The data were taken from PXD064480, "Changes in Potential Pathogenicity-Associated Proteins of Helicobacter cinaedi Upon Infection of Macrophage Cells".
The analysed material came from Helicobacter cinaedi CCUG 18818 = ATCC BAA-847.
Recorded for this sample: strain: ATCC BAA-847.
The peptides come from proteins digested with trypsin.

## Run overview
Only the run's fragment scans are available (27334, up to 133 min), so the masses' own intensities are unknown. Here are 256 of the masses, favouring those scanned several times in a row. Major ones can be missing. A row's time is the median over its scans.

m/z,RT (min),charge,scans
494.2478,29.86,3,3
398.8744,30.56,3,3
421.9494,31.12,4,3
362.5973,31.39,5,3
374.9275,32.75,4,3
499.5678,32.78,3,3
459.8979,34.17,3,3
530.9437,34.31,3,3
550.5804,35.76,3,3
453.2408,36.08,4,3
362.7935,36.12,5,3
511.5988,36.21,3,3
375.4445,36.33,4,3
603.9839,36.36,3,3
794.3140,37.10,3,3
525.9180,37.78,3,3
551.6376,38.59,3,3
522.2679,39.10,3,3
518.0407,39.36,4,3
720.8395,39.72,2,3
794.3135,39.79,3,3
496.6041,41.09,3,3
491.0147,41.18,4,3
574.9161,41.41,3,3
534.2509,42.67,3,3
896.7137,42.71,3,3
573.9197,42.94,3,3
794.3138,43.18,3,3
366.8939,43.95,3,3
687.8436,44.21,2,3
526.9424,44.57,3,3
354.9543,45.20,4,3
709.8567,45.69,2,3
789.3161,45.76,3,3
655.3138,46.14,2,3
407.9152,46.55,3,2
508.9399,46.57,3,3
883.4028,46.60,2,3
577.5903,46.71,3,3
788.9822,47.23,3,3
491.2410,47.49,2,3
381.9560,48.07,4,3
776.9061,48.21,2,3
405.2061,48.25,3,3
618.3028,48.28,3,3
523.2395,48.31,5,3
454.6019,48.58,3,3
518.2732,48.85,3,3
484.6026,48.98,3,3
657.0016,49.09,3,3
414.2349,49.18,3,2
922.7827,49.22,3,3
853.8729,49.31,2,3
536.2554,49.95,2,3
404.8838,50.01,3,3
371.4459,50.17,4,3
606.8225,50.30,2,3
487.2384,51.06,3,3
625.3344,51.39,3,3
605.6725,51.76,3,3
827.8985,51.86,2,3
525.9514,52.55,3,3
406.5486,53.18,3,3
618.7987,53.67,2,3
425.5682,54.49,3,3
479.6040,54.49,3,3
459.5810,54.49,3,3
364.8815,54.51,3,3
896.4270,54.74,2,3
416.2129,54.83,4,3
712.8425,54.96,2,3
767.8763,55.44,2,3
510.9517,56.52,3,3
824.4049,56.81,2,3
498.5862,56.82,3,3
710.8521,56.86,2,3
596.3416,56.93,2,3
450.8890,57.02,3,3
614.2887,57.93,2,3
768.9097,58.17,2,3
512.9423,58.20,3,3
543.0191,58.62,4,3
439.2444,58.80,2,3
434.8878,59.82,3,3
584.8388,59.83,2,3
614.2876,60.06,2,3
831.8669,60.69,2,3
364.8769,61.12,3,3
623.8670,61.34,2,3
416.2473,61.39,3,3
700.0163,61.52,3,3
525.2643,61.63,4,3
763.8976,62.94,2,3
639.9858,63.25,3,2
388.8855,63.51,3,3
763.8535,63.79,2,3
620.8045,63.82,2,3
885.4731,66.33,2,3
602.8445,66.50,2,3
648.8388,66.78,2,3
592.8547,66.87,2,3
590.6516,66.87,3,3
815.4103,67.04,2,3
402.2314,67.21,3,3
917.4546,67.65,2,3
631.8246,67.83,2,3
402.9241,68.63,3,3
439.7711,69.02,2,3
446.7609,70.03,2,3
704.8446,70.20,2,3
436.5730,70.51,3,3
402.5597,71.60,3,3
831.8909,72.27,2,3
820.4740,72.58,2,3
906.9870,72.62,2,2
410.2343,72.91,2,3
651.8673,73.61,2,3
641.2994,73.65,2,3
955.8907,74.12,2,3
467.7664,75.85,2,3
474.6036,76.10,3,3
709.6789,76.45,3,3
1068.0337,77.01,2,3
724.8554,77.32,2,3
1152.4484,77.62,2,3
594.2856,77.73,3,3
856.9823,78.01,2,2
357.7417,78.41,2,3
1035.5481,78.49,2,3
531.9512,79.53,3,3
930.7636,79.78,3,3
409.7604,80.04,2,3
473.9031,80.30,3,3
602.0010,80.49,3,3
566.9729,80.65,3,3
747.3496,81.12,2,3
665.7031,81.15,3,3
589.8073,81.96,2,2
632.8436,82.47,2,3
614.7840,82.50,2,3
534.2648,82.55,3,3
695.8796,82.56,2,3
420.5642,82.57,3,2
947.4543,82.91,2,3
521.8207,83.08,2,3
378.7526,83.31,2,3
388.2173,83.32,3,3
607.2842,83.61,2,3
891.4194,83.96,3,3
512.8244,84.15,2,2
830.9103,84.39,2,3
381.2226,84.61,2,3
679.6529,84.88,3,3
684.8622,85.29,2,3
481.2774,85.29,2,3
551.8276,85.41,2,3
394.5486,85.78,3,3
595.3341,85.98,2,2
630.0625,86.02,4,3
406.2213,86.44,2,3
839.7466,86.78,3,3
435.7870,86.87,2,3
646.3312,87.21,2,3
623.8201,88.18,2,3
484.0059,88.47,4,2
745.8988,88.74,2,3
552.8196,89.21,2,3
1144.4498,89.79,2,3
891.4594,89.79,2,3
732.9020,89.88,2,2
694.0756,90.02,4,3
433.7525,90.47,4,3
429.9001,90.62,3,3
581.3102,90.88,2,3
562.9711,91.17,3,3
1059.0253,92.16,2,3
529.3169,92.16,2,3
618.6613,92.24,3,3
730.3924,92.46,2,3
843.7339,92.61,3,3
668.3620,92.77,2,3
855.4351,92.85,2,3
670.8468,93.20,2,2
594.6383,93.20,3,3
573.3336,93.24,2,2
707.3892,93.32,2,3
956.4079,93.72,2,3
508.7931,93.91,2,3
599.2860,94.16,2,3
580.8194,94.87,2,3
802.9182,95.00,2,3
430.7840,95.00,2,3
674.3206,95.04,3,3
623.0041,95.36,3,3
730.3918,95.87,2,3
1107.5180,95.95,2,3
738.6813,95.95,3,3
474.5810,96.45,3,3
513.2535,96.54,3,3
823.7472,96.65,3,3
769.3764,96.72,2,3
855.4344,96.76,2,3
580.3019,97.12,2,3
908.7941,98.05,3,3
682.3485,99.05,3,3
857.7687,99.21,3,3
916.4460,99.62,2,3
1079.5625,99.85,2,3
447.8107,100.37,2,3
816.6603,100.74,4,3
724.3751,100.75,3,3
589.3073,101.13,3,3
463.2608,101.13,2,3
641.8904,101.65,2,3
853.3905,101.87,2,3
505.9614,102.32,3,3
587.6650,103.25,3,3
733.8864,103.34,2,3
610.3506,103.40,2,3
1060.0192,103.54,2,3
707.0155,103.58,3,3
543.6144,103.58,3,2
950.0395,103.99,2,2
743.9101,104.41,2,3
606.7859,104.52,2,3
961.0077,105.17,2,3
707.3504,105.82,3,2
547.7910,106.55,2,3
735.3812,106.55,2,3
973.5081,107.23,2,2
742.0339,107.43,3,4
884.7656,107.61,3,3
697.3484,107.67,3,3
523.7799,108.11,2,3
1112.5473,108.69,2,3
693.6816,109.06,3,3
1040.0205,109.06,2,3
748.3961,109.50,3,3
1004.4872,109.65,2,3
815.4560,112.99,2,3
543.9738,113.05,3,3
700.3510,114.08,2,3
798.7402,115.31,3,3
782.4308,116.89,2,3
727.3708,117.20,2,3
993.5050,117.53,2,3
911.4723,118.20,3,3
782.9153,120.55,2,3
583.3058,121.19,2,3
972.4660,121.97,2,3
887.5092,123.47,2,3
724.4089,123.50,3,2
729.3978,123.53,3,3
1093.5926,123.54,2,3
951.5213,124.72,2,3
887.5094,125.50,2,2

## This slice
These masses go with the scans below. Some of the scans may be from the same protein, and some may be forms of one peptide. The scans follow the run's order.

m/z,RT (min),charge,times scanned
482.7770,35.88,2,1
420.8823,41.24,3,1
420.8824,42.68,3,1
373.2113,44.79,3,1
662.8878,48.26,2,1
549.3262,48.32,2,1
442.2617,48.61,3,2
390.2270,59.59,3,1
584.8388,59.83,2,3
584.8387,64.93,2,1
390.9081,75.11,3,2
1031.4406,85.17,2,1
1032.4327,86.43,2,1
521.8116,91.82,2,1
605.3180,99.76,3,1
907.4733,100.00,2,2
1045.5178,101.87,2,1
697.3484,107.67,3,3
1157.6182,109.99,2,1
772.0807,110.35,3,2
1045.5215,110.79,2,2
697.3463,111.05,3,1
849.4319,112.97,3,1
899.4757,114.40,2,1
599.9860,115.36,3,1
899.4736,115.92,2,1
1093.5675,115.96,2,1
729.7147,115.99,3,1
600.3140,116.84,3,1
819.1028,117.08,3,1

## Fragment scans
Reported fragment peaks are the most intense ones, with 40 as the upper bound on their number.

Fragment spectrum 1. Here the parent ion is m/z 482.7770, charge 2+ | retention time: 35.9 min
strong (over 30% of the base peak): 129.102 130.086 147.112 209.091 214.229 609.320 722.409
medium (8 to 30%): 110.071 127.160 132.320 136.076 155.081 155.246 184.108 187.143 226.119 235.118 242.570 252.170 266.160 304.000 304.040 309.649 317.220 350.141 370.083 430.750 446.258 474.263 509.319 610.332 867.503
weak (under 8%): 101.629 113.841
Assignment: NKLYEGIK
Match probability: 95%
Protein: Chaperonin GroEL (groEL, A0AAI8QI73)
Peak annotations: 147.112 y1+ +K; 317.220 y3+ +GI; 446.258 y4+ +E; 609.320 y5+ +Y; 722.409 y6+ +L; 129.102 y1-H2O+; 130.086 y1-NH3+; 226.119 b2-NH3+; 474.263 precursor-NH3++; 136.076 immonium Y

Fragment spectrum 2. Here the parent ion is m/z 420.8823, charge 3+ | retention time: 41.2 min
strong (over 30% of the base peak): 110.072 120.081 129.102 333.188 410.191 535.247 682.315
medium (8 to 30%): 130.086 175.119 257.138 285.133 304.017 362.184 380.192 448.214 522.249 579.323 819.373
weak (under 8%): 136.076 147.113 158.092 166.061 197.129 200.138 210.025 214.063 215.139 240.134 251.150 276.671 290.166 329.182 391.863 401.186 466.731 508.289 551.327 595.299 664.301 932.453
Assignment: AKEIHFSDSAR
Match probability: 99%
Protein: Chaperonin GroEL (groEL, A0AAI8QI73)
Peak annotations: 175.119 y1+ +R; 333.188 y3+ +SA; 448.214 y4+ +D; 535.247 y5+ +S; 682.315 y6+ +F; 819.373 y7+ +H; 410.191 y7++; 932.453 y8+ +I; 466.731 y8++; 595.299 y10++ +KE; 200.138 b2+ +AK; 329.182 b3+ +E; 579.323 b5+ +IH; 290.166 b5++; 158.092 y1-NH3+; 664.301 y6-H2O+; 401.186 y7-H2O++; 522.249 y9-H2O++; 551.327 a5+; 251.150 int. IH; 257.138 int. HF-CO; 285.133 int. HF; 362.184 int. EIH-H2O; 380.192 int. EIH; 508.289 int. KEIH; 110.072 immonium H; 120.081 immonium F

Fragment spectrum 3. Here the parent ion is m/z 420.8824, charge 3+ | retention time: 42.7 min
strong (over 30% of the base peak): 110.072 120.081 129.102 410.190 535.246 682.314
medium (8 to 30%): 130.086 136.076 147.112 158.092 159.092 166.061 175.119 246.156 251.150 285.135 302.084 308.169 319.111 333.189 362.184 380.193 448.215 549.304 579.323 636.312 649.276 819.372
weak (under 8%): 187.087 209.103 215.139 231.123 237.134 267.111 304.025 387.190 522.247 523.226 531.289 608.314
The same precursor as scan 2. Shared peaks include scan 2's b5+, y1+, y3+, y4+, y5+, y6+, y7+ and y7++.
Assignment: AKEIHFSDSAR
Match probability: 98%
Protein: Chaperonin GroEL (groEL, A0AAI8QI73)
Peak annotations: 175.119 y1+ +R; 246.156 y2+ +A; 333.189 y3+ +S; 448.215 y4+ +D; 535.246 y5+ +S; 682.314 y6+ +F; 819.372 y7+ +H; 410.190 y7++; 579.323 b5+; 158.092 y1-NH3+; 522.247 y9-H2O++; 251.150 int. IH; 285.135 int. HF; 362.184 int. EIH-H2O; 380.193 int. EIH; 110.072 immonium H; 120.081 immonium F

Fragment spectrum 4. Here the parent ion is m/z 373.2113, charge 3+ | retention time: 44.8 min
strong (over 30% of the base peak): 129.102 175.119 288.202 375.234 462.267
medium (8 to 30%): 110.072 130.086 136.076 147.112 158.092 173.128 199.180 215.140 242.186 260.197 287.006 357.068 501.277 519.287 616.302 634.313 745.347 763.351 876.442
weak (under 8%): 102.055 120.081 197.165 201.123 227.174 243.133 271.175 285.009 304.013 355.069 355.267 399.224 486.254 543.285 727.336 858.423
Assignment: LKLEDGSSIR
Match probability: 98%
Protein: Large ribosomal subunit protein bL28 (rpmB, A0AAI8QHZ6)
Peak annotations: 175.119 y1+ +R; 288.202 y2+ +I; 375.234 y3+ +S; 462.267 y4+ +S; 519.287 y5+ +G; 634.313 y6+ +D; 763.351 y7+ +E; 876.442 y8+ +L; 242.186 b2+ +LK; 355.267 b3+ +L; 158.092 y1-NH3+; 271.175 y2-NH3+; 501.277 y5-H2O+; 616.302 y6-H2O+; 745.347 y7-H2O+; 858.423 y8-H2O+; 173.128 int. SI-CO; 201.123 int. SI; 215.140 int. LE-CO; 243.133 int. LE; 486.254 int. KLED; 102.055 immonium E

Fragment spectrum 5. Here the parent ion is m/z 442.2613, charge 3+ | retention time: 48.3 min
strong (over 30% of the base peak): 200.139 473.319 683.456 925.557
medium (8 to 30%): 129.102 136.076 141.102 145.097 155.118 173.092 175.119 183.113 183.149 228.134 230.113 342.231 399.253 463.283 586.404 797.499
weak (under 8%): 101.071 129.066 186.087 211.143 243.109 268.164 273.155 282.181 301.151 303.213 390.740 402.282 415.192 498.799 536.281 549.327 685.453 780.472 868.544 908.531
Assignment: NITAGANPIAVKR
Match probability: 99%
Protein: Chaperonin GroEL (groEL, A0AAI8QI73)
Peak annotations: 175.119 y1+ +R; 303.213 y2+ +K; 402.282 y3+ +V; 473.319 y4+ +A; 586.404 y5+ +I; 683.456 y6+ +P; 342.231 y6++; 797.499 y7+ +N; 399.253 y7++; 925.557 y9+ +GA; 463.283 y9++; 498.799 y10++ +A; 549.327 y11++ +T; 228.134 b2+ +NI; 780.472 y7-NH3+; 390.740 y7-NH3++; 908.531 y9-NH3+; 200.139 a2+; 101.071 int. AG-CO; 129.066 int. AG; 145.097 int. TA-CO; 173.092 int. TA; 183.149 int. PI-CO; 186.087 int. AN; 211.143 int. PI; 230.113 int. TAG; 243.109 int. GAN; 282.181 int. PIA; 301.151 int. TAGA

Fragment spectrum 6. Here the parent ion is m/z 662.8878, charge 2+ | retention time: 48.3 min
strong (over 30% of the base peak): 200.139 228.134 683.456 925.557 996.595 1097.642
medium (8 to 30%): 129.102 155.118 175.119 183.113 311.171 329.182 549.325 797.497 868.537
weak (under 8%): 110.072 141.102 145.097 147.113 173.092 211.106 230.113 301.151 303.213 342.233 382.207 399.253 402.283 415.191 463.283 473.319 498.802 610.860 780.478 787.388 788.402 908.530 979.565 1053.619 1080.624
Same neutral mass as scan 5, at another charge and at about the same time. Shared peaks include scan 5's y6+, y6++, y7+, y7++, y9+, y9++, y10++ and y11++.
Assignment: NITAGANPIAVKR
Match probability: 99%
Protein: Chaperonin GroEL (groEL, A0AAI8QI73)
Peak annotations: 175.119 y1+ +R; 303.213 y2+ +K; 402.283 y3+ +V; 473.319 y4+ +A; 683.456 y6+ +PI; 342.233 y6++; 797.497 y7+ +N; 399.253 y7++; 868.537 y8+ +A; 925.557 y9+ +G; 463.283 y9++; 996.595 y10+ +A; 498.802 y10++; 1097.642 y11+ +T; 549.325 y11++; 228.134 b2+ +NI; 329.182 b3+ +T; 780.478 y7-NH3+; 908.530 y9-NH3+; 979.565 y10-NH3+; 1080.624 y11-NH3+; 211.106 b2-NH3+; 311.171 b3-H2O+; 382.207 b4-H2O+; 200.139 a2+; 145.097 int. TA-CO; 173.092 int. TA; 230.113 int. TAG; 301.151 int. TAGA

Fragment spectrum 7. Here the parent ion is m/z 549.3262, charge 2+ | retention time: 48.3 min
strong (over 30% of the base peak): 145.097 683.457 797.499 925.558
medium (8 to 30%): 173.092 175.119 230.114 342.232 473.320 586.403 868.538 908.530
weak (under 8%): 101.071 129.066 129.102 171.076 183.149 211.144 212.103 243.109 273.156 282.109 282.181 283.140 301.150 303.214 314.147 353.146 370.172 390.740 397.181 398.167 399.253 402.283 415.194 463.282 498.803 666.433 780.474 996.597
Against scan 6, the neutral mass is about 227.12 Da lighter. Recurring here: that scan's y6++, y7+, y7++, y8+, y9+, y9++, y10+ and y10++.
Assignment: TAGANPIAVKR
Match probability: 99%
Protein: Chaperonin GroEL (groEL, A0AAI8QI73)
Peak annotations: 175.119 y1+ +R; 303.214 y2+ +K; 402.283 y3+ +V; 473.320 y4+ +A; 586.403 y5+ +I; 683.457 y6+ +P; 342.232 y6++; 797.499 y7+ +N; 399.253 y7++; 868.538 y8+ +A; 925.558 y9+ +G; 463.282 y9++; 996.597 y10+ +A; 498.803 y10++; 173.092 b2+ +TA; 230.114 b3+ +G; 301.150 b4+ +A; 415.194 b5+ +N; 666.433 y6-NH3+; 780.474 y7-NH3+; 390.740 y7-NH3++; 908.530 y9-NH3+; 212.103 b3-H2O+; 283.140 b4-H2O+; 397.181 b5-H2O+; 398.167 b5-NH3+; 145.097 a2+; 273.156 a4+; 101.071 int. AG-CO; 129.066 int. AG; 183.149 int. PI-CO; 211.144 int. PI; 243.109 int. GAN; 282.181 int. PIA; 314.147 int. AGAN

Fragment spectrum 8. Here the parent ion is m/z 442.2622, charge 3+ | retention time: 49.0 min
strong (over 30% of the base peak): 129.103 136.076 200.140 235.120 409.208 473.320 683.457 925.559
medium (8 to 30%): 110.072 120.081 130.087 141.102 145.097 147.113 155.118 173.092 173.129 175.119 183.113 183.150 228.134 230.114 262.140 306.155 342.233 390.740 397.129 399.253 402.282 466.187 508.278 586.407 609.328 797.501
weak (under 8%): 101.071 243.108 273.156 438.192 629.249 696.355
Same precursor as scan 5. Recurring here: scan 5's y3+, y4+, y5+, y6+, y6++, y7+, y7++ and y9+.
Assignment: NITAGANPIAVKR
Match probability: 99%
Protein: Chaperonin GroEL (groEL, A0AAI8QI73)
Peak annotations: 175.119 y1+ +R; 402.282 y3+ +VK; 473.320 y4+ +A; 586.407 y5+ +I; 683.457 y6+ +P; 342.233 y6++; 797.501 y7+ +N; 399.253 y7++; 925.559 y9+ +GA; 228.134 b2+ +NI; 390.740 y7-NH3++; 200.140 a2+; 145.097 int. TA-CO; 173.092 int. TA; 230.114 int. TAG; 243.108 int. GAN

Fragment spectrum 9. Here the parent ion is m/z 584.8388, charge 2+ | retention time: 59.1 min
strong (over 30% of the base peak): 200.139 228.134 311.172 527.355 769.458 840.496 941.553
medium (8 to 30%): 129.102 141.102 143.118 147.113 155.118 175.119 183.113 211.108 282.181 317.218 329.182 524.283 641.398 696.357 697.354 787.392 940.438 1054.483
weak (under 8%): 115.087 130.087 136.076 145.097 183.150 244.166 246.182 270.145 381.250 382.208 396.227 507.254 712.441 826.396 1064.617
Against scan 6, the neutral mass is about 156.10 Da lighter. Recurring here: that scan's b2+ and b3+. Shifted by that mass: scan 6's y2+ to 147.113 (y1+ here), y3+ to 246.182 (y2+ here), y4+ to 317.218 (y3+ here), y6+ to 527.355 (y5+ here), y7+ to 641.398 (y6+ here).
Assignment: NITAGANPIAVK
Match probability: 99%
Protein: Chaperonin GroEL (groEL, A0AAI8QI73)
Peak annotations: 147.113 y1+ +K; 246.182 y2+ +V; 317.218 y3+ +A; 527.355 y5+ +PI; 641.398 y6+ +N; 712.441 y7+ +A; 769.458 y8+ +G; 840.496 y9+ +A; 228.134 b2+ +NI; 329.182 b3+ +T; 129.102 y1-H2O+; 130.087 y1-NH3+; 211.108 b2-NH3+; 311.172 b3-H2O+; 382.208 b4-H2O+; 200.139 a2+; 282.181 int. PIA; 381.250 int. PIAV; 396.227 int. ANPI

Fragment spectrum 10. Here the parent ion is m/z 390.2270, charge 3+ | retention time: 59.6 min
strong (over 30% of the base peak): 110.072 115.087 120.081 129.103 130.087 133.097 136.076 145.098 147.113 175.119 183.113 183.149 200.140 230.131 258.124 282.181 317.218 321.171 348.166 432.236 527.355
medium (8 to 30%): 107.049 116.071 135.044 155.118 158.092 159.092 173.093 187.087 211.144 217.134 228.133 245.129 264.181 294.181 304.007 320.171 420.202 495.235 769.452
Same neutral mass as scan 9, at another charge and at about the same time. Shared peaks include that scan's b2+, y1+, y3+, y5+ and y8+.
Assignment: NITAGANPIAVK
Match probability: 90%
Protein: Chaperonin GroEL (groEL, A0AAI8QI73)
Peak annotations: 147.113 y1+ +K; 317.218 y3+ +AV; 527.355 y5+ +PI; 264.181 y5++; 769.452 y8+ +GAN; 228.133 b2+ +NI; 129.103 y1-H2O+; 130.087 y1-NH3+; 200.140 a2+; 282.181 int. PIA

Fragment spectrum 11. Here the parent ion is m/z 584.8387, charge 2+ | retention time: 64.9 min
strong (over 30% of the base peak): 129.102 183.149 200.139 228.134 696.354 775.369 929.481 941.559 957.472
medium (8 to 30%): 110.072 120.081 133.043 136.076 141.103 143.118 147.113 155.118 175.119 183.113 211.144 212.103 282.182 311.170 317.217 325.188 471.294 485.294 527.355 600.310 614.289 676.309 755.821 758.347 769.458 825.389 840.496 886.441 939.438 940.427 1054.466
Same precursor as scan 9, but 6 min later. Recurring here: that scan's b2+, y1+, y3+, y5+, y8+ and y9+.
Assignment: NITAGANPIAVK
Match probability: 99%
Protein: Chaperonin GroEL (groEL, A0AAI8QI73)
Peak annotations: 147.113 y1+ +K; 317.217 y3+ +AV; 527.355 y5+ +PI; 769.458 y8+ +GAN; 840.496 y9+ +A; 228.134 b2+ +NI; 129.102 y1-H2O+; 311.170 b3-H2O+; 200.139 a2+; 282.182 int. PIA; 325.188 int. NPI

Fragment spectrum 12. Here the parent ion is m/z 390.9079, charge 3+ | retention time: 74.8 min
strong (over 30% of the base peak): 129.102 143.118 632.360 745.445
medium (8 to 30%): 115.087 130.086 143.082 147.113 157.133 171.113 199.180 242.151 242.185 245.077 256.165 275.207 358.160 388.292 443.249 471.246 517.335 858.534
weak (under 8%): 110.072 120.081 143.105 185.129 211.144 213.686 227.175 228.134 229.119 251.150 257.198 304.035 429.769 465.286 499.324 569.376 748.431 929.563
Assignment: AVAAIIDELKK
Match probability: 99%
Protein: Chaperonin GroEL (groEL, A0AAI8QI73)
Peak annotations: 147.113 y1+ +K; 275.207 y2+ +K; 388.292 y3+ +L; 517.335 y4+ +E; 632.360 y5+ +D; 745.445 y6+ +I; 858.534 y7+ +I; 429.769 y7++; 929.563 y8+ +A; 465.286 y8++; 171.113 b2+ +AV; 242.151 b3+ +A; 129.102 y1-H2O+; 130.086 y1-NH3+; 257.198 y2-H2O+; 499.324 y4-H2O+; 143.118 a2+; 115.087 int. AA-CO; 143.082 int. AA; 157.133 int. AI-CO; 185.129 int. AI; 199.180 int. II-CO; 227.175 int. II; 229.119 int. ID; 242.185 int. LK; 245.077 int. DE; 256.165 int. AAI; 358.160 int. IDE; 471.246 int. IIDE

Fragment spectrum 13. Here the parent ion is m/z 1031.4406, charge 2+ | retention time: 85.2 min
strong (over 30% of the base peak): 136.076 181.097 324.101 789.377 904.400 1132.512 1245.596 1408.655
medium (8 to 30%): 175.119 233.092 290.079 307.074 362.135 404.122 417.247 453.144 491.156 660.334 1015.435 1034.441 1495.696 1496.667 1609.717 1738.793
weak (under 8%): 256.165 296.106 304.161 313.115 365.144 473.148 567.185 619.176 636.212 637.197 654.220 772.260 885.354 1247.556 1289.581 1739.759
Assignment: YC[+57.0215]ENSYLVEDENELER
Match probability: 99%
Protein: 4-hydroxy-3-methylbut-2-enyl diphosphate reductase (ispH, A0AAI8MLJ8)
Peak annotations: 175.119 y1+ +R; 304.161 y2+ +E; 417.247 y3+ +L; 660.334 y5+ +NE; 789.377 y6+ +E; 904.400 y7+ +D; 1132.512 y9+ +VE; 1245.596 y10+ +L; 1408.655 y11+ +Y; 1495.696 y12+ +S; 1609.717 y13+ +N; 1738.793 y14+ +E; 324.101 b2+ +YC[+57.0215]; 453.144 b3+ +E; 567.185 b4+ +N; 654.220 b5+ +S; 1015.435 y8-H2O+; 636.212 b5-H2O+; 637.197 b5-NH3+; 296.106 a2+; 290.079 int. C[+57.0215]E; 365.144 int. NSY; 404.122 int. C[+57.0215]EN; 491.156 int. C[+57.0215]ENS; 136.076 immonium Y

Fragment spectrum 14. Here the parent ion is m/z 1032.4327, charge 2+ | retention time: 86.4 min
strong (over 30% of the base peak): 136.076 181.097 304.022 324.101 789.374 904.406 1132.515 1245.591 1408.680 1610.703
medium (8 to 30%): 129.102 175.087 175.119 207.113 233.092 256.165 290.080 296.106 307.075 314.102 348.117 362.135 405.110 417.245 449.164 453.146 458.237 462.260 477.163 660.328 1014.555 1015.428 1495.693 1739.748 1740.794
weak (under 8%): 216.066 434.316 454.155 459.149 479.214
Assignment: YC[+57.0215]EN[+0.9840]SYLVEDENELER with an M+1 precursor
Match probability: 90%
Protein: 4-hydroxy-3-methylbut-2-enyl diphosphate reductase (ispH, A0AAI8MLJ8)
Peak annotations: 175.119 y1+ +R; 417.245 y3+ +LE; 660.328 y5+ +NE; 789.374 y6+ +E; 904.406 y7+ +D; 1132.515 y9+ +VE; 1245.591 y10+ +L; 1408.680 y11+ +Y; 1495.693 y12+ +S; 1610.703 y13+ +N[+0.9840]; 1739.748 y14+ +E; 324.101 b2+ +YC[+57.0215]; 453.146 b3+ +E; 1015.428 y8-H2O+; 296.106 a2+; 290.080 int. C[+57.0215]E; 405.110 int. C[+57.0215]EN[+0.9840]; 479.214 int. N[+0.9840]SYL; 136.076 immonium Y

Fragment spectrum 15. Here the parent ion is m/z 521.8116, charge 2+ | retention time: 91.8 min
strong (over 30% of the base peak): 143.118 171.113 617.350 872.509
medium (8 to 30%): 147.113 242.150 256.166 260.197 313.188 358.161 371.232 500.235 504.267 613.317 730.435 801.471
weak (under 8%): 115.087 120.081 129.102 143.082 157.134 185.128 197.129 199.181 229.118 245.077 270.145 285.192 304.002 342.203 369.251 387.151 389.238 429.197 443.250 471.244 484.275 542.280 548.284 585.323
Relative to scan 12, the neutral mass is about 128.09 Da lighter. The peaks in common include that scan's b2+, b3+ and y1+. Shifted by that mass: that scan's y3+ to 260.197 (y2+ here), y4+ to 389.238 (y3+ here), y5+ to 504.267 (y4+ here), y6+ to 617.350 (y5+ here), y7+ to 730.435 (y6+ here).
Assignment: AVAAIIDELK
Match probability: 99%
Protein: Chaperonin GroEL (groEL, A0AAI8QI73)
Peak annotations: 147.113 y1+ +K; 260.197 y2+ +L; 389.238 y3+ +E; 504.267 y4+ +D; 617.350 y5+ +I; 730.435 y6+ +I; 801.471 y7+ +A; 872.509 y8+ +A; 171.113 b2+ +AV; 242.150 b3+ +A; 313.188 b4+ +A; 129.102 y1-H2O+; 371.232 y3-H2O+; 143.118 a2+; 285.192 a4+; 115.087 int. AA-CO; 143.082 int. AA; 157.134 int. AI-CO; 185.128 int. AI; 229.118 int. ID; 245.077 int. DE; 256.166 int. AAI; 342.203 int. IID; 358.161 int. IDE; 369.251 int. AAII; 471.244 int. IIDE

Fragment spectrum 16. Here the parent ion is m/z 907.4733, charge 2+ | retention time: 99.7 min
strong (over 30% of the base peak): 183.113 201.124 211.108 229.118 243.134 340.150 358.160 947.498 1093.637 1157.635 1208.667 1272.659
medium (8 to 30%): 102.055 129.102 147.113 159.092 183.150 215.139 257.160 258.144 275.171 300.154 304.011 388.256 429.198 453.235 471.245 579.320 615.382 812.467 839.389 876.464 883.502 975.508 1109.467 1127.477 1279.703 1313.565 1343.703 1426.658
Assignment: EVELADPIANM[+15.9949]GAQLVK
Match probability: 99%
Protein: Chaperonin GroEL (groEL, A0AAI8QI73)
Peak annotations: 147.113 y1+ +K; 615.382 y6+; 876.464 y8+ +NM[+15.9949]; 947.498 y9+ +A; 1157.635 y11+ +PI; 579.320 y11++; 1272.659 y12+ +D; 1343.703 y13+ +A; 229.118 b2+ +EV; 358.160 b3+ +E; 471.245 b4+ +L; 129.102 y1-H2O+; 812.467 y8-CH4SO+; 883.502 y9-CH4SO+; 1093.637 y11-CH4SO+; 1208.667 y12-CH4SO+; 1279.703 y13-CH4SO+; 211.108 b2-H2O+; 340.150 b3-H2O+; 453.235 b4-H2O+; 102.055 a1+; 201.124 a2+; 215.139 int. EL-CO; 243.134 int. EL; 300.154 int. LAD; 429.198 int. ELAD
Probable second peptide in the scan: EGVDSTHLC[+57.0215]QWLLQK, charge 2, m/z 907.45; its peaks: 275.171 y2+; 388.256 y3+; 839.389 b8+; 975.508 y7+; 1127.477 b10+; 1313.565 b11+

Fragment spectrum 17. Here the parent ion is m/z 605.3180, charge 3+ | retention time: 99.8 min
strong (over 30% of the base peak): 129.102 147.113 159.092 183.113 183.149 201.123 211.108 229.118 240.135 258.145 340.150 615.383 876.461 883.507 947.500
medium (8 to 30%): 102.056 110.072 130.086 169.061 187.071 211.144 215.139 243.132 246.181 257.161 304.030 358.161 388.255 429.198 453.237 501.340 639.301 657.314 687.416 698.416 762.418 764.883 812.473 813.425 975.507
Same neutral mass as scan 16, in a different charge state and at about the same time. Shared peaks include scan 16's b2+, b3+, y1+, y6+, y8+ and y9+.
Assignment: EVELADPIANM[+15.9949]GAQLVK
Match probability: 99%
Protein: Chaperonin GroEL (groEL, A0AAI8QI73)
Peak annotations: 147.113 y1+ +K; 246.181 y2+ +V; 615.383 y6+; 762.418 y7+ +M[+15.9949]; 876.461 y8+ +N; 947.500 y9+ +A; 229.118 b2+ +EV; 358.161 b3+ +E; 657.314 b6+ +LAD; 129.102 y1-H2O+; 130.086 y1-NH3+; 698.416 y7-CH4SO+; 211.108 b2-H2O+; 340.150 b3-H2O+; 453.237 b4-H2O+; 639.301 b6-H2O+; 102.056 a1+; 201.123 a2+; 183.149 int. PI-CO; 211.144 int. PI; 215.139 int. EL-CO; 243.132 int. EL; 429.198 int. ELAD
Probable second peptide in the scan: EGVDSTHLC[+57.0215]QWLLQK, charge 3, m/z 605.30; its peaks: 187.071 b2+; 388.255 y3+; 501.340 y4+; 687.416 y5+; 975.507 y7+

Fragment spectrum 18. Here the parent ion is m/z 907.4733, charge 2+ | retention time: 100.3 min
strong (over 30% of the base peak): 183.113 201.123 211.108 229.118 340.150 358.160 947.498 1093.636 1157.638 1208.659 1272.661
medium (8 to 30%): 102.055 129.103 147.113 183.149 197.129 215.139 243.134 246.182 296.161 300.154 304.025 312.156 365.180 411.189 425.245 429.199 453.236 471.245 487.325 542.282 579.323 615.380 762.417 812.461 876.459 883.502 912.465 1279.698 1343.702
Same precursor as scan 16. Shared peaks include scan 16's y1+, y6+, y8+, y9+, y11+, y11++, y12+ and y13+.
Assignment: EVELADPIANM[+15.9949]GAQLVK
Match probability: 99%
Protein: Chaperonin GroEL (groEL, A0AAI8QI73)
Peak annotations: 147.113 y1+ +K; 246.182 y2+ +V; 487.325 y4+ +QL; 615.380 y6+ +GA; 762.417 y7+ +M[+15.9949]; 876.459 y8+ +N; 947.498 y9+ +A; 1157.638 y11+ +PI; 579.323 y11++; 1272.661 y12+ +D; 1343.702 y13+ +A; 229.118 b2+ +EV; 358.160 b3+ +E; 471.245 b4+ +L; 542.282 b5+ +A; 129.103 y1-H2O+; 812.461 y8-CH4SO+; 883.502 y9-CH4SO+; 1093.636 y11-CH4SO+; 1208.659 y12-CH4SO+; 1279.698 y13-CH4SO+; 211.108 b2-H2O+; 340.150 b3-H2O+; 453.236 b4-H2O+; 102.055 a1+; 201.123 a2+; 215.139 int. EL-CO; 243.134 int. EL; 300.154 int. LAD; 429.199 int. ELAD

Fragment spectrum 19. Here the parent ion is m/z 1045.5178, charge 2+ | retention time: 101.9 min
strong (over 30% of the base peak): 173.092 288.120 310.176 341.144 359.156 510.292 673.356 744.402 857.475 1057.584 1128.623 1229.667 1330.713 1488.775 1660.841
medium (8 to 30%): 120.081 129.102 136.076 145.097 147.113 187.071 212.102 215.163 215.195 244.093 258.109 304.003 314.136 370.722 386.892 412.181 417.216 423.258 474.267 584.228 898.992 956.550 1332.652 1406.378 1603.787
Assignment: TADAAGDGTTTATVLAYSIYK
Match probability: 99%
Protein: Chaperonin GroEL (groEL, A0AAI8QI73)
Peak annotations: 147.113 y1+ +K; 310.176 y2+ +Y; 423.258 y3+ +I; 510.292 y4+ +S; 673.356 y5+ +Y; 744.402 y6+ +A; 857.475 y7+ +L; 956.550 y8+ +V; 1057.584 y9+ +T; 1128.623 y10+ +A; 1229.667 y11+ +T; 1330.713 y12+ +T; 1488.775 y14+ +GT; 1660.841 y16+ +GD; 173.092 b2+ +TA; 288.120 b3+ +D; 359.156 b4+ +A; 129.102 y1-H2O+; 341.144 b4-H2O+; 412.181 b5-H2O+; 584.228 b7-H2O+; 145.097 a2+; 187.071 int. AD; 244.093 int. AGD; 258.109 int. ADA; 136.076 immonium Y

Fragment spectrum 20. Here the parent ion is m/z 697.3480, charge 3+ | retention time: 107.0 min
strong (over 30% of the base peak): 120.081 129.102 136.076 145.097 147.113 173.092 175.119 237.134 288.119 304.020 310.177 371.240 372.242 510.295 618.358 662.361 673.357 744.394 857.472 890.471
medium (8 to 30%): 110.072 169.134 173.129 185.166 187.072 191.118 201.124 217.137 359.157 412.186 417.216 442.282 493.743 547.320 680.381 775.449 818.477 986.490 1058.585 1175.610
The same neutral mass as scan 19, at another charge, but 5 min later. Shared peaks include scan 19's b3+, b4+, y1+, y2+, y4+, y5+, y6+ and y7+.
Assignment: TADAAGDGTTTATVLAYSIYK
Match probability: 90%
Protein: Chaperonin GroEL (groEL, A0AAI8QI73)
Peak annotations: 147.113 y1+ +K; 310.177 y2+ +Y; 510.295 y4+ +SI; 673.357 y5+ +Y; 744.394 y6+ +A; 857.472 y7+ +L; 173.092 b2+ +TA; 288.119 b3+ +D; 359.157 b4+ +A; 129.102 y1-H2O+; 986.490 y20-NH3++; 412.186 b5-H2O+; 145.097 a2+; 136.076 immonium Y

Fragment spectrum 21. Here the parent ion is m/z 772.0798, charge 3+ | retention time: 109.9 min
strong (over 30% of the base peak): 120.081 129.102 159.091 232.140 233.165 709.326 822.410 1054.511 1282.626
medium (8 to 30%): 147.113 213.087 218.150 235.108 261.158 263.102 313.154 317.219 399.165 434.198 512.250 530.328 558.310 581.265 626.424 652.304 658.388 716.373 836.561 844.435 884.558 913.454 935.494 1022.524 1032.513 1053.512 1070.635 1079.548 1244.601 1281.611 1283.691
Assignment: KLC[+57.0215]GVSAGASTPDWIIQNVVAK
Match probability: 99%
Protein: 4-hydroxy-3-methylbut-2-enyl diphosphate reductase (ispH, A0AAI8MLJ8)
Peak annotations: 147.113 y1+ +K; 218.150 y2+ +A; 317.219 y3+ +V; 530.328 y5+ +NV; 658.388 y6+ +Q; 884.558 y8+ +II; 1070.635 y9+ +W; 558.310 b5+; 716.373 b7+ +SA; 844.435 b9+ +GA; 1032.513 b11+ +ST; 1244.601 b13+ +PD; 129.102 y1-H2O+; 913.454 b10-H2O+; 399.165 int. PDW; 512.250 int. PDWI; 159.091 immonium W

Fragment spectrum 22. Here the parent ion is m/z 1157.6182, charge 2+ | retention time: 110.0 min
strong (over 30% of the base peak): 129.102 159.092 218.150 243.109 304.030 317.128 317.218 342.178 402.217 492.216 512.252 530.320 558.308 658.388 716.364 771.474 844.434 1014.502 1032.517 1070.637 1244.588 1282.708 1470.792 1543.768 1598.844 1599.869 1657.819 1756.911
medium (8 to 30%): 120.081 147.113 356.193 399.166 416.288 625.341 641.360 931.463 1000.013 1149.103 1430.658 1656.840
Same neutral mass as scan 21, at another charge and at about the same time. The peaks in common include that scan's b11+, b13+, y1+, y2+, y3+, y5+, y6+ and y9+.
Assignment: KLC[+57.0215]GVSAGASTPDWIIQNVVAK
Match probability: 99%
Protein: 4-hydroxy-3-methylbut-2-enyl diphosphate reductase (ispH, A0AAI8MLJ8)
Peak annotations: 147.113 y1+ +K; 218.150 y2+ +A; 317.218 y3+ +V; 416.288 y4+ +V; 530.320 y5+ +N; 658.388 y6+ +Q; 771.474 y7+ +I; 1070.637 y9+ +WI; 1282.708 y11+ +PD; 1470.792 y13+ +ST; 1598.844 y15+ +GA; 1756.911 y17+ +SA; 402.217 b3+ +KLC[+57.0215]; 558.308 b5+ +GV; 716.364 b7+ +SA; 844.434 b9+ +GA; 931.463 b10+ +S; 1032.517 b11+ +T; 1244.588 b13+ +PD; 1430.658 b14+ +W; 1543.768 b15+ +I; 1656.840 b16+ +I; 129.102 y1-H2O+; 641.360 y6-NH3+; 1014.502 b11-H2O+; 1149.103 precursor-NH3++; 243.109 int. QN; 317.128 int. C[+57.0215]GV; 342.178 int. QNV; 356.193 int. IQN; 399.166 int. PDW; 512.252 int. PDWI; 159.092 immonium W

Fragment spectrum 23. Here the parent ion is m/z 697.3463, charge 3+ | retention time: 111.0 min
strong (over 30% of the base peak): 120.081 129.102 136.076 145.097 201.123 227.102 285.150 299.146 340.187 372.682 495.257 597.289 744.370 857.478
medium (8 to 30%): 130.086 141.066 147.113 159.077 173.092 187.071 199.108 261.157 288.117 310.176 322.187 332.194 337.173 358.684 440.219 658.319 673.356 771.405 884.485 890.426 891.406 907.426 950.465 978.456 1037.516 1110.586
Same neutral mass as scan 19, in a different charge state, but 9 min later. Shared peaks include that scan's b2+, b3+, y1+, y2+, y5+ and y7+.
Assignment: TADAAGDGTTTATVLAYSIYK
Match probability: 90%
Protein: Chaperonin GroEL (groEL, A0AAI8QI73)
Peak annotations: 147.113 y1+ +K; 310.176 y2+ +Y; 673.356 y5+ +YSI; 857.478 y7+ +LA; 173.092 b2+ +TA; 288.117 b3+ +D; 129.102 y1-H2O+; 130.086 y1-NH3+; 950.465 y19-H2O++; 145.097 a2+; 136.076 immonium Y

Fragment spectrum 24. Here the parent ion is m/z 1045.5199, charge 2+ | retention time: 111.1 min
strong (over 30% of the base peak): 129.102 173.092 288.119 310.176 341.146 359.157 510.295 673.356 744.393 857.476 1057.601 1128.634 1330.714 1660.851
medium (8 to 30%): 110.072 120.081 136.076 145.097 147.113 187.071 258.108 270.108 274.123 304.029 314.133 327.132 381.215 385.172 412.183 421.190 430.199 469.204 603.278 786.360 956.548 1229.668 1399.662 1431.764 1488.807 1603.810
Same neutral mass as scan 20, in a different charge state, but 4 min later. Recurring here: that scan's b3+, b4+, y1+, y2+, y4+, y5+, y6+ and y7+.
Assignment: TADAAGDGTTTATVLAYSIYK
Match probability: 99%
Protein: Chaperonin GroEL (groEL, A0AAI8QI73)
Peak annotations: 147.113 y1+ +K; 310.176 y2+ +Y; 510.295 y4+ +SI; 673.356 y5+ +Y; 744.393 y6+ +A; 857.476 y7+ +L; 956.548 y8+ +V; 1057.601 y9+ +T; 1128.634 y10+ +A; 1229.668 y11+ +T; 1330.714 y12+ +T; 1431.764 y13+ +T; 1488.807 y14+ +G; 1603.810 y15+ +D; 1660.851 y16+ +G; 173.092 b2+ +TA; 288.119 b3+ +D; 359.157 b4+ +A; 430.199 b5+ +A; 129.102 y1-H2O+; 270.108 b3-H2O+; 341.146 b4-H2O+; 412.183 b5-H2O+; 469.204 b6-H2O+; 1399.662 b16-H2O+; 145.097 a2+; 187.071 int. AD; 258.108 int. ADA; 136.076 immonium Y

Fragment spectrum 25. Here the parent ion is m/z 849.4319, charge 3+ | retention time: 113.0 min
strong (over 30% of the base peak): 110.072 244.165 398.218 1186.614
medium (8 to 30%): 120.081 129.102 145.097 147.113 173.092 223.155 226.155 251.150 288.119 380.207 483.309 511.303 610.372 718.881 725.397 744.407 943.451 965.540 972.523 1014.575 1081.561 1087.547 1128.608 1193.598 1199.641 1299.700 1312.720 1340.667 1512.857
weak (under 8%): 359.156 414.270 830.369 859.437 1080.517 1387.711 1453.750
Assignment: TADAAGDGTTTATVLAYSIYKEGLR with an M+1 precursor
Match probability: 90%
Protein: Chaperonin GroEL (groEL, A0AAI8QI73)
Peak annotations: 965.540 y8+; 1128.608 y9+ +Y; 1199.641 y10+ +A; 1312.720 y11+ +L; 972.523 y18++; 173.092 b2+ +TA; 288.119 b3+ +D; 359.156 b4+ +A; 145.097 a2+

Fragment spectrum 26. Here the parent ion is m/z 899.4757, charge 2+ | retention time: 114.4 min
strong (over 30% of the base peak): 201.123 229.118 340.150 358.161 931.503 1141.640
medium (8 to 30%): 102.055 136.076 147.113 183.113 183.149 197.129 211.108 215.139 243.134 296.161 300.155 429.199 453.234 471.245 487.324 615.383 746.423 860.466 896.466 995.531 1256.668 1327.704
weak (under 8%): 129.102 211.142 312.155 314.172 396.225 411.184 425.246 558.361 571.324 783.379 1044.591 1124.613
Relative to scan 16, this peptide measures about 16.00 Da lighter. Shared peaks include scan 16's b2+, b3+, b4+, y1+ and y6+. Shifted by that mass, divided by the ion's charge: scan 16's y8+ to 860.466, y9+ to 931.503, y11+ to 1141.640, y11++ to 571.324, y12+ to 1256.668.
Assignment: EVELADPIANMGAQLVK
Match probability: 99%
Protein: Chaperonin GroEL (groEL, A0AAI8QI73)
Peak annotations: 147.113 y1+ +K; 487.324 y4+ +QLV; 558.361 y5+ +A; 615.383 y6+ +G; 746.423 y7+ +M; 860.466 y8+ +N; 931.503 y9+ +A; 1044.591 y10+ +I; 1141.640 y11+ +P; 571.324 y11++; 1256.668 y12+ +D; 1327.704 y13+ +A; 229.118 b2+ +EV; 358.161 b3+ +E; 471.245 b4+ +L; 129.102 y1-H2O+; 1124.613 y11-NH3+; 211.108 b2-H2O+; 340.150 b3-H2O+; 453.234 b4-H2O+; 102.055 a1+; 201.123 a2+; 183.149 int. PI-CO; 211.142 int. PI; 215.139 int. EL-CO; 243.134 int. EL; 296.161 int. ELA-H2O; 300.155 int. LAD; 314.172 int. ELA; 396.225 int. PIAN; 429.199 int. ELAD

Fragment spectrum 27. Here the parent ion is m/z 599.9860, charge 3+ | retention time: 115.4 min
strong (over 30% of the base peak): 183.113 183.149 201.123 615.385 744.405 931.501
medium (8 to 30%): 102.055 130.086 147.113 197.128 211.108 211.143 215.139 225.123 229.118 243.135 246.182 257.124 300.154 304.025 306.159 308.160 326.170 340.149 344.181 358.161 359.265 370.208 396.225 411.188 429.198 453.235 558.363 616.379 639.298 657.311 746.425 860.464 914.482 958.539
The same neutral mass as scan 26, at another charge. Recurring here: that scan's b2+, b3+, y1+, y5+, y6+, y7+, y8+ and y9+.
Assignment: EVELADPIANMGAQLVK
Match probability: 99%
Protein: Chaperonin GroEL (groEL, A0AAI8QI73)
Peak annotations: 147.113 y1+ +K; 246.182 y2+ +V; 359.265 y3+ +L; 558.363 y5+ +AQ; 615.385 y6+ +G; 746.425 y7+ +M; 860.464 y8+ +N; 931.501 y9+ +A; 229.118 b2+ +EV; 358.161 b3+ +E; 657.311 b6+ +LAD; 130.086 y1-NH3+; 914.482 y9-NH3+; 211.108 b2-H2O+; 340.149 b3-H2O+; 453.235 b4-H2O+; 639.298 b6-H2O+; 102.055 a1+; 201.123 a2+; 183.149 int. PI-CO; 211.143 int. PI; 215.139 int. EL-CO; 225.123 int. EL-H2O; 243.135 int. EL; 257.124 int. GAQ; 300.154 int. LAD; 326.170 int. DPI; 370.208 int. GAQL; 396.225 int. PIAN; 429.198 int. ELAD

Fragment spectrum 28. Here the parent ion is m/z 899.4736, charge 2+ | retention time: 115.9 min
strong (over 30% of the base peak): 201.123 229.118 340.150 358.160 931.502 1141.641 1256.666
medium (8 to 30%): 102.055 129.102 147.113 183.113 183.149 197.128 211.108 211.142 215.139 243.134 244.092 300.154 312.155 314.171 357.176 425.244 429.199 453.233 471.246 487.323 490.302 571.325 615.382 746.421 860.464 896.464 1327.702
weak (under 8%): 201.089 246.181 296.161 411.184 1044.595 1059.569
Same neutral mass as scan 27, at another charge. Recurring here: that scan's b2+, b3+, y1+, y2+, y6+, y7+, y8+ and y9+.
Assignment: EVELADPIANMGAQLVK
Match probability: 99%
Protein: Chaperonin GroEL (groEL, A0AAI8QI73)
Peak annotations: 147.113 y1+ +K; 246.181 y2+ +V; 487.323 y4+ +QL; 615.382 y6+ +GA; 746.421 y7+ +M; 860.464 y8+ +N; 931.502 y9+ +A; 1044.595 y10+ +I; 1141.641 y11+ +P; 571.325 y11++; 1256.666 y12+ +D; 1327.702 y13+ +A; 229.118 b2+ +EV; 358.160 b3+ +E; 471.246 b4+ +L; 129.102 y1-H2O+; 211.108 b2-H2O+; 340.150 b3-H2O+; 453.233 b4-H2O+; 102.055 a1+; 201.123 a2+; 183.149 int. PI-CO; 211.142 int. PI; 215.139 int. EL-CO; 243.134 int. EL; 296.161 int. ELA-H2O; 300.154 int. LAD; 314.171 int. ELA; 429.199 int. ELAD

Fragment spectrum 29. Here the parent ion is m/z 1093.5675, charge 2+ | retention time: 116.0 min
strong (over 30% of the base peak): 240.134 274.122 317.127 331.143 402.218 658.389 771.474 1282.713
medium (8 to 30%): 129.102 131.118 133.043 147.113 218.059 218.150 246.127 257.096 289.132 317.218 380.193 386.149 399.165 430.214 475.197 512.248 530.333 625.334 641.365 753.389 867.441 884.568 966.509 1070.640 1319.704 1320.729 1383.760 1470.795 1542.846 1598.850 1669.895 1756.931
Compared with scan 21, this peptide measures about 128.10 Da lighter. The peaks in common include scan 21's y1+, y2+, y3+, y5+, y6+ and y9+. Moved by the same mass: scan 21's b5+ to 430.214 (b4+ here).
Assignment: LC[+57.0215]GVSAGASTPDWIIQNVVAK
Match probability: 99%
Protein: 4-hydroxy-3-methylbut-2-enyl diphosphate reductase (ispH, A0AAI8MLJ8)
Peak annotations: 147.113 y1+ +K; 218.150 y2+ +A; 317.218 y3+ +V; 530.333 y5+ +NV; 658.389 y6+ +Q; 771.474 y7+ +I; 1070.640 y9+ +WI; 1282.713 y11+ +PD; 1383.760 y12+ +T; 1470.795 y13+ +S; 1598.850 y15+ +GA; 1669.895 y16+ +A; 1756.931 y17+ +S; 274.122 b2+ +LC[+57.0215]; 331.143 b3+ +G; 430.214 b4+ +V; 129.102 y1-H2O+; 641.365 y6-NH3+; 246.127 a2+; 402.218 a4+; 218.059 int. C[+57.0215]G; 317.127 int. C[+57.0215]GV; 399.165 int. PDW; 512.248 int. PDWI; 625.334 int. PDWII; 753.389 int. PDWIIQ; 133.043 immonium C(cam)

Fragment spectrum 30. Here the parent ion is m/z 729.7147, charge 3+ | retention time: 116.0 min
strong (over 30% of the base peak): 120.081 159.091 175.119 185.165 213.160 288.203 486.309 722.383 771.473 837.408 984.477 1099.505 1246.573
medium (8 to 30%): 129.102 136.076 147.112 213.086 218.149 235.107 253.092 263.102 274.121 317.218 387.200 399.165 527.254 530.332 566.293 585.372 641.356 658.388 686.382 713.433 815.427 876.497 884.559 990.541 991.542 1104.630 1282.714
Assignment: LC[+57.0215]GVSAGASTPDWIIQNVVAK with an M+1 precursor
Match probability: 90%
Protein: 4-hydroxy-3-methylbut-2-enyl diphosphate reductase (ispH, A0AAI8MLJ8)
Peak annotations: 147.112 y1+ +K; 218.149 y2+ +A; 317.218 y3+ +V; 530.332 y5+ +NV; 658.388 y6+ +Q; 771.473 y7+ +I; 884.559 y8+ +I; 1282.714 y11+ +PDW; 274.121 b2+ +LC[+57.0215]; 129.102 y1-H2O+; 641.356 y6-NH3+; 159.091 immonium W

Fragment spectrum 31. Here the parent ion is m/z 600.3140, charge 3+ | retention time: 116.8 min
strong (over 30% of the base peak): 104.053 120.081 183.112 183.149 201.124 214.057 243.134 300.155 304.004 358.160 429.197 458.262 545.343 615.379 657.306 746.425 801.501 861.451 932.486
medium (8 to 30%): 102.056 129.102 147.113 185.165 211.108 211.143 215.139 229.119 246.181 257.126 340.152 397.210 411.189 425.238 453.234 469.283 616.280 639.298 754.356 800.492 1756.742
Against scan 26, this peptide measures about 0.98 Da heavier. The peaks in common include scan 26's b2+, b3+, y1+, y6+ and y7+. Shifted by that mass: scan 26's y8+ to 861.451, y9+ to 932.486.
Assignment: EVELADPIAN[+0.9840]MGAQLVK
Match probability: 90%
Protein: Chaperonin GroEL (groEL, A0AAI8QI73)
Peak annotations: 147.113 y1+ +K; 246.181 y2+ +V; 615.379 y6+; 746.425 y7+ +M; 861.451 y8+ +N[+0.9840]; 932.486 y9+ +A; 229.119 b2+ +EV; 358.160 b3+ +E; 657.306 b6+ +LAD; 754.356 b7+ +P; 129.102 y1-H2O+; 211.108 b2-H2O+; 340.152 b3-H2O+; 453.234 b4-H2O+; 639.298 b6-H2O+; 102.056 a1+; 201.124 a2+; 183.149 int. PI-CO; 211.143 int. PI; 215.139 int. EL-CO; 243.134 int. EL; 257.126 int. GAQ; 300.155 int. LAD; 397.210 int. LADP; 429.197 int. ELAD; 104.053 immonium M

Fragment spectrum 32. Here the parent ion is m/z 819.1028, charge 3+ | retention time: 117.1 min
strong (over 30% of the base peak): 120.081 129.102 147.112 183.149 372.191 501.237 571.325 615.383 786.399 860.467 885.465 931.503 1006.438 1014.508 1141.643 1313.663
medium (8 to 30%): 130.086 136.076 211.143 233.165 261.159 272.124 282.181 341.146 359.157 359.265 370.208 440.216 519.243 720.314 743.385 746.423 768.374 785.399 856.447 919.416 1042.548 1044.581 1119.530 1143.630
Assignment: DGVSVAKEVELADPIANMGAQLVK with an M+1 precursor
Match probability: 99%
Protein: Chaperonin GroEL (groEL, A0AAI8QI73)
Peak annotations: 147.112 y1+ +K; 359.265 y3+ +LV; 615.383 y6+ +GAQ; 746.423 y7+ +M; 860.467 y8+ +N; 931.503 y9+ +A; 1044.581 y10+ +I; 1141.643 y11+ +P; 571.325 y11++; 272.124 b3+ +DGV; 359.157 b4+ +S; 786.399 b8+; 885.465 b9+ +V; 1014.508 b10+ +E; 1313.663 b13+ +LAD; 129.102 y1-H2O+; 130.086 y1-NH3+; 341.146 b4-H2O+; 440.216 b5-H2O+; 183.149 int. PI-CO; 211.143 int. PI; 282.181 int. PIA; 370.208 int. GAQL

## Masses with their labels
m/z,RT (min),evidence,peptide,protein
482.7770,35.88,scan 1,NKLYEGIK,groEL
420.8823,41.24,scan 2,AKEIHFSDSAR,groEL
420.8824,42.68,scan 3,AKEIHFSDSAR,groEL
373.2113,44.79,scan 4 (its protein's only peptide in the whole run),LKLEDGSSIR,rpmB (rests on one peptide)
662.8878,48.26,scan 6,NITAGANPIAVKR,groEL
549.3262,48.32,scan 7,TAGANPIAVKR,groEL
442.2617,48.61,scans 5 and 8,NITAGANPIAVKR,groEL
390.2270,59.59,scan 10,NITAGANPIAVK,groEL
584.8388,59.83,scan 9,NITAGANPIAVK,groEL
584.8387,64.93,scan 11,NITAGANPIAVK,groEL
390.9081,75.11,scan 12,AVAAIIDELKK,groEL
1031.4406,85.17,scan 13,YC[+57.0215]ENSYLVEDENELER,ispH
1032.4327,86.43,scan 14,YC[+57.0215]EN[+0.9840]SYLVEDENELER with an M+1 precursor,ispH
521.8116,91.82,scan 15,AVAAIIDELK,groEL
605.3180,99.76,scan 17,EVELADPIANM[+15.9949]GAQLVK,groEL
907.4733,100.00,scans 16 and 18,EVELADPIANM[+15.9949]GAQLVK,groEL
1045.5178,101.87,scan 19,TADAAGDGTTTATVLAYSIYK,groEL
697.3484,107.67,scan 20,TADAAGDGTTTATVLAYSIYK,groEL
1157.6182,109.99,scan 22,KLC[+57.0215]GVSAGASTPDWIIQNVVAK,ispH
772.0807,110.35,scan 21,KLC[+57.0215]GVSAGASTPDWIIQNVVAK,ispH
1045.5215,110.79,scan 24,TADAAGDGTTTATVLAYSIYK,groEL
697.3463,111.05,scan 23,TADAAGDGTTTATVLAYSIYK,groEL
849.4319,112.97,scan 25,TADAAGDGTTTATVLAYSIYKEGLR with an M+1 precursor,groEL
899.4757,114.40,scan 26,EVELADPIANMGAQLVK,groEL
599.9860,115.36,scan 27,EVELADPIANMGAQLVK,groEL
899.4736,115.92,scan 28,EVELADPIANMGAQLVK,groEL
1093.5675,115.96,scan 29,LC[+57.0215]GVSAGASTPDWIIQNVVAK,ispH
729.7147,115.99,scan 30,LC[+57.0215]GVSAGASTPDWIIQNVVAK with an M+1 precursor,ispH
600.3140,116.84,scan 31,EVELADPIAN[+0.9840]MGAQLVK,groEL
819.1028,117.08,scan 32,DGVSVAKEVELADPIANMGAQLVK with an M+1 precursor,groEL

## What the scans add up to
- Scans 1, 2, 3, 5, 6, 7, 8, 9, 10, 11, 12, 15, 16, 17, 18, 19, 20, 23, 24, 25, 26, 27, 28, 31 and 32: 11 peptides of Chaperonin GroEL (groEL, A0AAI8QI73). These scans cover residues 2-20, 51-74, 80-117 and 122-132 of its 547 residues.
- Scans 13, 14, 21, 22, 29 and 30: 3 peptides of 4-hydroxy-3-methylbut-2-enyl diphosphate reductase (ispH, A0AAI8MLJ8). These scans cover residues 226-241 and 248-269 of its 273 residues.